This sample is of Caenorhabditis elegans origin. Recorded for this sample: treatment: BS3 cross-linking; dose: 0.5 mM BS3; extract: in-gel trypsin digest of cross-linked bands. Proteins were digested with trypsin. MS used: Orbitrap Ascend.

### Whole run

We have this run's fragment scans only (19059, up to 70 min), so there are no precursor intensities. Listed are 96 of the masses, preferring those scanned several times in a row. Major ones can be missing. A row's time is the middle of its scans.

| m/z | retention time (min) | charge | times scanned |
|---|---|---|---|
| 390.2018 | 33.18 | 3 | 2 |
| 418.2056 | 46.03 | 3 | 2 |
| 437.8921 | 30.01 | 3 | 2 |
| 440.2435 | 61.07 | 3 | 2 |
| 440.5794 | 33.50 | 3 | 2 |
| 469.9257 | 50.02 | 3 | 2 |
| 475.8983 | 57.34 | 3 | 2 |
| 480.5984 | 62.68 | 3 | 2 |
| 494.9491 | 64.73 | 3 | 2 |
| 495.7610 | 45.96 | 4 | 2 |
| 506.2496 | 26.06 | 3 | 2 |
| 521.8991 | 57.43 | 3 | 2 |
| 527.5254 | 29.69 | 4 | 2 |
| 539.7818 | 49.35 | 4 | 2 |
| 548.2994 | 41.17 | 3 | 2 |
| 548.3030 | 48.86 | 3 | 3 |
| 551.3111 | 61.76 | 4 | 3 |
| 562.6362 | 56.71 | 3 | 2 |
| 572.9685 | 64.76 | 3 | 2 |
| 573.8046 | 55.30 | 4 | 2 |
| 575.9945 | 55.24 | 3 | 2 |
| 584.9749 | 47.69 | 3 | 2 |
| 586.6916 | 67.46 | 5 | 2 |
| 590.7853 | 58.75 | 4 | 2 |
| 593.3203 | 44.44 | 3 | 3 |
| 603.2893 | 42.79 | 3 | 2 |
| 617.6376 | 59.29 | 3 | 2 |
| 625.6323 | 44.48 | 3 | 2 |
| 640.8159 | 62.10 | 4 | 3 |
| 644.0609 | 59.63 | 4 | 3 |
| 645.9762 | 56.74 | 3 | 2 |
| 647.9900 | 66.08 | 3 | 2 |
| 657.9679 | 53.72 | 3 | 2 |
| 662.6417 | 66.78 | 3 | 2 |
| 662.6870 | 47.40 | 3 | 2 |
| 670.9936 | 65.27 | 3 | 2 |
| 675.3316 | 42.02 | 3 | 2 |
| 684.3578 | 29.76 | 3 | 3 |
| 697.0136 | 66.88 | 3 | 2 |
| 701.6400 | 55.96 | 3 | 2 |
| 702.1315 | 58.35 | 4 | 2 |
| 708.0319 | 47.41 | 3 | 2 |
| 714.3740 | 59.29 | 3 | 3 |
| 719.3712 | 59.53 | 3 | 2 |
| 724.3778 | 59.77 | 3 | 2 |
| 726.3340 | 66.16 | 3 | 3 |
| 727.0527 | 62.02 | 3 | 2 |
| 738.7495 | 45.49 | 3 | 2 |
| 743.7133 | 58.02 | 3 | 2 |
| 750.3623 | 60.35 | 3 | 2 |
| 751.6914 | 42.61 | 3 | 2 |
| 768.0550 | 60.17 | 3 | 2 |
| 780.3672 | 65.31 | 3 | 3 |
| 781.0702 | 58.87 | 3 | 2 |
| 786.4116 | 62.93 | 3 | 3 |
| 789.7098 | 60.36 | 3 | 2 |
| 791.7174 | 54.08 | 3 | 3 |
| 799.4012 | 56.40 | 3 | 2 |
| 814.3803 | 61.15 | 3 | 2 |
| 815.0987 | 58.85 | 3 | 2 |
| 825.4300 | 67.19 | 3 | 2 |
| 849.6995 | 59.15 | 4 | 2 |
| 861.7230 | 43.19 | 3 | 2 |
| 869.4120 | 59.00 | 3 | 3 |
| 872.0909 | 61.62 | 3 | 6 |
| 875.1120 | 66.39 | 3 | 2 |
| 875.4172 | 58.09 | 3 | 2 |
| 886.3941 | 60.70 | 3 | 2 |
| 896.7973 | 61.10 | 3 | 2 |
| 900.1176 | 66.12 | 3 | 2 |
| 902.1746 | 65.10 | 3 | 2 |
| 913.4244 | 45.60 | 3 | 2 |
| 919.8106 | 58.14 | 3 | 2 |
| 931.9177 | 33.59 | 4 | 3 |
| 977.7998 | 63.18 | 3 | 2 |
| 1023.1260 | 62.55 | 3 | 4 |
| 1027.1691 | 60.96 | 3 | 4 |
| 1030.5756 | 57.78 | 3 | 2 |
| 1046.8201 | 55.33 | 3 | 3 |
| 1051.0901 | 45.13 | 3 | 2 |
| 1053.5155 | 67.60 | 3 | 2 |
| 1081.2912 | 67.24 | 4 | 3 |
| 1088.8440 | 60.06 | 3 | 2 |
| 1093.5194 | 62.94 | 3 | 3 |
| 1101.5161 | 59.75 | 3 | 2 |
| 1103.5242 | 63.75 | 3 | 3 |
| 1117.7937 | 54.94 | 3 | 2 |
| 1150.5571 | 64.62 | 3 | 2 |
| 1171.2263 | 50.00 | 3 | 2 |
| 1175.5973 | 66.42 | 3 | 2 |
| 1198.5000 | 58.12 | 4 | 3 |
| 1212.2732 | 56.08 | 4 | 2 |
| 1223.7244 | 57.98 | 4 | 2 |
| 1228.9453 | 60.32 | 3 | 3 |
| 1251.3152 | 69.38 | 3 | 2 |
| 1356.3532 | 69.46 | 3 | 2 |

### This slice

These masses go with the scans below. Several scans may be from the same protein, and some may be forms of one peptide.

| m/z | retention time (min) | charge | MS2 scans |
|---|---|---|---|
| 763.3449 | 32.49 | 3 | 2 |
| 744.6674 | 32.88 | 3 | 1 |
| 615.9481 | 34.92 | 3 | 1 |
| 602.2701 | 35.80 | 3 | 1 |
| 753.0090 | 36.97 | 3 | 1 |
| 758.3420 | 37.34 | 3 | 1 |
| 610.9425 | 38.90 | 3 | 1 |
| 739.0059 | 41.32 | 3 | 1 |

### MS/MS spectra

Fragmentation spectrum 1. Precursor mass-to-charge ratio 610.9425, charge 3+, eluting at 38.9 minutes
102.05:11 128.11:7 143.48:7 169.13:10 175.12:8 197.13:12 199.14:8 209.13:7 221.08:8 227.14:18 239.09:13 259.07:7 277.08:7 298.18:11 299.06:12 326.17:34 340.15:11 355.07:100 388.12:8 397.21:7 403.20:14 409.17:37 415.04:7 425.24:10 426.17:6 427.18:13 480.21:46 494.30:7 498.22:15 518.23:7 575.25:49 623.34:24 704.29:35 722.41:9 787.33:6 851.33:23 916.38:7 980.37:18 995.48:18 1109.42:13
Peak assignments:
- y1 +R, 175.12
- y3 +NN, 403.20
- y4 +D, 518.23
- y5 +G, 575.25
- y6 +E, 704.29
- y7 +M(+15.99), 851.33
- y7++, 426.17
- y8 +E, 980.37
- y9 +E, 1109.42
- b2 +(+42.01)-LA, 227.14
- b3 +A, 298.18
- b5 +PV, 494.30
- b6 +E, 623.34
- b7 +V, 722.41
- y7-CH4SO, 787.33
- y8-CH4SO, 916.38
- b2-H2O, 209.13
- a1, 128.11
- a2, 199.14
- internal-PVE, 326.17
- internal-APVE, 397.21
- internal-PVEV, 425.24
- E immonium, 102.05
Candidate: (+42.01)-LAAPVEVEEM(+15.99)EGDNNR
Assignment confidence: 80%
Other possibilities: none of these, 20%
Protein: Condensin complex subunit dpy-26 (dpy-26, G5EGE9), if the peptide is right

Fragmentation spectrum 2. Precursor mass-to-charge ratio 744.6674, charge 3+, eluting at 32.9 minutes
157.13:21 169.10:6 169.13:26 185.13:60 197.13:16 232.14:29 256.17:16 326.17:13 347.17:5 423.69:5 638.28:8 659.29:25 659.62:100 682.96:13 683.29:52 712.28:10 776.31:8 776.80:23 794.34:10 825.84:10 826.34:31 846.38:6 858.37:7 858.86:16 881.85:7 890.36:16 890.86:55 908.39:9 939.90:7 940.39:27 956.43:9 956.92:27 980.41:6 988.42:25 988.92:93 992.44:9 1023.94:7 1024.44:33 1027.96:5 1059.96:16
Peak assignments:
- y2 +GR, 232.14
- y3 +D, 347.17
- y7, 846.38
- y7++, 423.69
- y12++, 712.28
- y13++ +E, 776.80
- y14++ +V, 826.34
- y15++ +E, 890.86
- y16++ +V, 940.39
- y17++ +P, 988.92
- y17+++, 659.62
- y18++ +A, 1024.44
- y18+++, 683.29
- y19++ +A, 1059.96
- b2 +LA, 185.13
- b3 +A, 256.17
- y14-CH4SO++, 794.34
- y15-CH4SO++, 858.86
- y15-H2O++, 881.85
- y16-CH4SO++, 908.39
- y17-CH4SO++, 956.92
- y17-NH3++, 980.41
- y18-CH4SO++, 992.44
- y19-CH4SO++, 1027.96
- a2, 157.13
- internal-AP, 169.10
- internal-PV-CO, 169.13
- internal-PV, 197.13
- internal-PVE, 326.17
Candidate: LAAPVEVEEM(+15.99)EGDNNRN(+0.98)DGR
Assignment confidence: 55%
Other possibilities: LAAPVEVEEM(+15.99)EGDNN(+0.98)RNDGR, 25%; LAAPVEVEEM(+15.99)EGDN(+0.98)NRNDGR, 20%
Localization is not certain.
Protein: Condensin complex subunit dpy-26 (dpy-26, G5EGE9)

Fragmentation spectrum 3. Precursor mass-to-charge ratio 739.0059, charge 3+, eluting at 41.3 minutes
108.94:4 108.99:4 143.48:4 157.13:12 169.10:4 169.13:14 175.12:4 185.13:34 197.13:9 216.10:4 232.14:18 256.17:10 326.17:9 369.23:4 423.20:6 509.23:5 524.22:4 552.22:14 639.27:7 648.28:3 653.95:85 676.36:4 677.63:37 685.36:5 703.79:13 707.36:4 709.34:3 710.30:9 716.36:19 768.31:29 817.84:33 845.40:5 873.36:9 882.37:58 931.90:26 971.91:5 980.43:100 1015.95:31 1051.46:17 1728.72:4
Peak assignments:
- y1 +R, 175.12
- y2 +G, 232.14
- y7, 845.40
- y7++, 423.20
- y9++ +GD, 509.23
- y11++ +ME, 639.27
- y12++ +E, 703.79
- y13++ +E, 768.31
- y14++ +V, 817.84
- y15++ +E, 882.37
- y16++ +V, 931.90
- y17++ +P, 980.43
- y17+++, 653.95
- y18++ +A, 1015.95
- y18+++, 677.63
- y19++ +A, 1051.46
- b2 +LA, 185.13
- b3 +A, 256.17
- y15-H2O++, 873.36
- y17-NH3++, 971.91
- a2, 157.13
- internal-AP, 169.10
- internal-PV-CO, 169.13
- internal-PV, 197.13
- internal-PVE, 326.17
Candidate: LAAPVEVEEMEGDNNRNDGR
Assignment confidence: 99%
Protein: Condensin complex subunit dpy-26 (dpy-26, G5EGE9)

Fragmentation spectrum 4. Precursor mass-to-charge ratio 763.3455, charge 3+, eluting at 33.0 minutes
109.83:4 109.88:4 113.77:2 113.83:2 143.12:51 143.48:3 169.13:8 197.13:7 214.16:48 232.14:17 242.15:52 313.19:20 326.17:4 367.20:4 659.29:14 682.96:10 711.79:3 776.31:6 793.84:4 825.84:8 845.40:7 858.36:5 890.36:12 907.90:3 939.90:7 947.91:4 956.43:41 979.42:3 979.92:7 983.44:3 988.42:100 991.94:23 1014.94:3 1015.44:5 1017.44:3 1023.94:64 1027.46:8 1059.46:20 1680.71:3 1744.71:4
Peak assignments:
- y2 +GR, 232.14
- y7, 845.40
- y9 +GD, 1017.44
- y12++ +EM(+15.99)E, 711.79
- y13++ +E, 776.31
- y14++ +V, 825.84
- y15++ +E, 890.36
- y16++ +V, 939.90
- y17++ +P, 988.42
- y17+++, 659.29
- y18++ +A, 1023.94
- y18+++, 682.96
- y19++ +A, 1059.46
- b2 +(+57.02)-LA, 242.15
- b3 +A, 313.19
- y14-CH4SO++, 793.84
- y15-CH4SO++, 858.36
- y16-CH4SO++, 907.90
- y17-CH4SO++, 956.43
- y17-H2O++, 979.42
- y17-NH3++, 979.92
- y18-CH4SO++, 991.94
- y18-H2O++, 1014.94
- y18-NH3++, 1015.44
- y19-CH4SO++, 1027.46
- a1, 143.12
- a2, 214.16
- internal-PV-CO, 169.13
- internal-PV, 197.13
- internal-PVE, 326.17
Candidate: (+57.02)-LAAPVEVEEM(+15.99)EGDNNRNDGR
Assignment confidence: 85%
Other possibilities: none of these, 15%
Protein: Condensin complex subunit dpy-26 (dpy-26, G5EGE9)

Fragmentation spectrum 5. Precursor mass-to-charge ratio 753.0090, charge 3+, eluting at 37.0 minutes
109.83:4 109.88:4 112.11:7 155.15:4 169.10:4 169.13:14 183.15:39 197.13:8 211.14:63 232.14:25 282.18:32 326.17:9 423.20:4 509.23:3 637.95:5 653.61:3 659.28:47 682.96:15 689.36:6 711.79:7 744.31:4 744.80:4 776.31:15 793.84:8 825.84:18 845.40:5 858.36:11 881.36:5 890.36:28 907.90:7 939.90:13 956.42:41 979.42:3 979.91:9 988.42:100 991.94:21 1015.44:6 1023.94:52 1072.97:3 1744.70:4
Compared with scan 4, the neutral mass is about 31.01 Da lighter. Shared peaks include scan 4's y13++, y14++, y15++, y16++, y17++, y17+++, y18++ and y18+++. Shifted by that mass: scan 4's b2 to 211.14, b3 to 282.18.
Peak assignments:
- y2 +GR, 232.14
- y7, 845.40
- y7++, 423.20
- y9++ +GD, 509.23
- y12++ +EM(+15.99)E, 711.79
- y13++ +E, 776.31
- y14++ +V, 825.84
- y15++ +E, 890.36
- y16++ +V, 939.90
- y17++ +P, 988.42
- y17+++, 659.28
- y18++ +A, 1023.94
- y18+++, 682.96
- b2 +(+26.02)-LA, 211.14
- b3 +A, 282.18
- y13-CH4SO++, 744.31
- y14-CH4SO++, 793.84
- y15-CH4SO++, 858.36
- y15-H2O++, 881.36
- y16-CH4SO++, 907.90
- y17-CH4SO++, 956.42
- y17-H2O++, 979.42
- y17-NH3++, 979.91
- y18-CH4SO++, 991.94
- y18-NH3++, 1015.44
- a1, 112.11
- a2, 183.15
- internal-AP, 169.10
- internal-PV-CO, 169.13
- internal-PV, 197.13
- internal-PVE, 326.17
- y13-CH4SO++ M+1, 744.80
Candidate: (+26.02)-LAAPVEVEEM(+15.99)EGDNNRNDGR
Assignment confidence: 80%
Other possibilities: none of these, 20%
Protein: Condensin complex subunit dpy-26 (dpy-26, G5EGE9), if the peptide is right

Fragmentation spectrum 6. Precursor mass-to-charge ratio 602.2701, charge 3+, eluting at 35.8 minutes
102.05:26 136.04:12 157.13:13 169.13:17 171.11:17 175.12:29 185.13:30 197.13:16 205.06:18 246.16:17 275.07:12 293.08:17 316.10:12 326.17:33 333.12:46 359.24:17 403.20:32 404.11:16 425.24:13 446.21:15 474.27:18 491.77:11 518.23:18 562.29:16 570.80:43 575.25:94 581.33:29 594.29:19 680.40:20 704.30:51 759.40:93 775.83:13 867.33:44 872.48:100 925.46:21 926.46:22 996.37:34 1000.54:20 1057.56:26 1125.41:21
Peak assignments:
- y1 +R, 175.12
- y3 +NN, 403.20
- y4 +D, 518.23
- y5 +G, 575.25
- y6 +E, 704.30
- y7 +M(+31.99), 867.33
- y8 +E, 996.37
- y9 +E, 1125.41
- b2 +LA, 185.13
- b6, 581.33
- b7 +V, 680.40
- a2, 157.13
- internal-PVE, 326.17
- internal-PVEV, 425.24
- E immonium, 102.05
Candidate: LAAPVEVEEM(+31.99)EGDNNR
Assignment confidence: 90%
Protein: Condensin complex subunit dpy-26 (dpy-26, G5EGE9)

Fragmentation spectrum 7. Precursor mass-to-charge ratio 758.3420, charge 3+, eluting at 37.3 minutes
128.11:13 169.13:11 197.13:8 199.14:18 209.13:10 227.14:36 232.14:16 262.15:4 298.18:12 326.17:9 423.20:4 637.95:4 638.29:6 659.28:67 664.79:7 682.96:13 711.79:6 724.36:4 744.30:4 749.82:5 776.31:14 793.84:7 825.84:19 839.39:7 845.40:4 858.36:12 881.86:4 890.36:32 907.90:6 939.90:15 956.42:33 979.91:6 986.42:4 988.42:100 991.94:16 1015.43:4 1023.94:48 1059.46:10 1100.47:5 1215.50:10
Relative to scan 4, the neutral mass is about 15.01 Da lighter. The peaks in common include scan 4's y14++, y15++, y16++, y17++, y17+++, y18++, y18+++ and y19++. Moved by the same mass: that scan's b2 to 227.14, b3 to 298.18.
Peak assignments:
- y2 +GR, 232.14
- y7, 845.40
- y7++, 423.20
- y12++, 711.79
- y13++ +E, 776.31
- y14++ +V, 825.84
- y15++ +E, 890.36
- y16++ +V, 939.90
- y17++ +P, 988.42
- y17+++, 659.28
- y18++ +A, 1023.94
- y18+++, 682.96
- y19++ +A, 1059.46
- b2 +(+42.01)-LA, 227.14
- b3 +A, 298.18
- y14-CH4SO++, 793.84
- y15-CH4SO++, 858.36
- y16-CH4SO++, 907.90
- y17-CH4SO++, 956.42
- y17-NH3++, 979.91
- y18-CH4SO++, 991.94
- y18-NH3++, 1015.43
- b2-H2O, 209.13
- a1, 128.11
- a2, 199.14
- internal-PV-CO, 169.13
- internal-PV, 197.13
- internal-PVE, 326.17
Candidate: (+42.01)-LAAPVEVEEM(+15.99)EGDNNRNDGR
Assignment confidence: 85%
Other possibilities: none of these, 15%
Protein: Condensin complex subunit dpy-26 (dpy-26, G5EGE9)

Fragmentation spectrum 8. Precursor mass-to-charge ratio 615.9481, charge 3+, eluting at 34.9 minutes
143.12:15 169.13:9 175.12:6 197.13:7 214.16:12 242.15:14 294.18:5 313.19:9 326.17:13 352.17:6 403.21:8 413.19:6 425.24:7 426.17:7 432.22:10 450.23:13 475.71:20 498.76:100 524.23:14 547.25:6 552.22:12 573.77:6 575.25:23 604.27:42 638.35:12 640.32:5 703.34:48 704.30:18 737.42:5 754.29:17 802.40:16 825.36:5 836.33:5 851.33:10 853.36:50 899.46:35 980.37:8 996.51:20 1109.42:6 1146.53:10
Against scan 4, the neutral mass is about 442.19 Da lighter. The peaks in common include that scan's b2 and b3. Shifted by that mass: scan 4's y7 to 403.21 (y3 here), y9 to 575.25 (y5 here).
Peak assignments:
- y1 +R, 175.12
- y3 +NN, 403.21
- y5 +GD, 575.25
- y6 +E, 704.30
- y7 +M(+15.99), 851.33
- y7++, 426.17
- y8 +E, 980.37
- y9 +E, 1109.42
- b2 +(+57.02)-LA, 242.15
- b3 +A, 313.19
- b6 +PVE, 638.35
- b7 +V, 737.42
- a1, 143.12
- a2, 214.16
- internal-PVE, 326.17
- internal-PVEV, 425.24
Candidate: (+57.02)-LAAPVEVEEM(+15.99)EGDNNR
Assignment confidence: 65%
Other possibilities: none of these, 35%
Protein: Condensin complex subunit dpy-26 (dpy-26, G5EGE9), if the peptide is right

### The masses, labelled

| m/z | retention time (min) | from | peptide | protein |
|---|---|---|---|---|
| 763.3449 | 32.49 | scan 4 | (+57.02)-LAAPVEVEEM(+15.99)EGDNNRNDGR | dpy-26 |
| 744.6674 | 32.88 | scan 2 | LAAPVEVEEM(+15.99)EGDNNRN(+0.98)DGR (site uncertain) | dpy-26 |
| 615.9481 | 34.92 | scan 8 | (+57.02)-LAAPVEVEEM(+15.99)EGDNNR (uncertain) | dpy-26, if the peptide is right |
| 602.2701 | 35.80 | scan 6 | LAAPVEVEEM(+31.99)EGDNNR | dpy-26 |
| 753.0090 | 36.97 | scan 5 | (+26.02)-LAAPVEVEEM(+15.99)EGDNNRNDGR (uncertain) | dpy-26, if the peptide is right |
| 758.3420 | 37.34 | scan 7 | (+42.01)-LAAPVEVEEM(+15.99)EGDNNRNDGR | dpy-26 |
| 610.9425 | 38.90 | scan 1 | (+42.01)-LAAPVEVEEM(+15.99)EGDNNR (uncertain) | dpy-26, if the peptide is right |
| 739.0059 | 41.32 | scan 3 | LAAPVEVEEMEGDNNRNDGR | dpy-26 |

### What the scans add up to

- Scans 2, 3, 4, 6 and 7: 2 peptides of Condensin complex subunit dpy-26 (dpy-26, G5EGE9). These scans cover residues 665-684 of its 1263 residues. Scans 1, 5 and 8 may belong here too.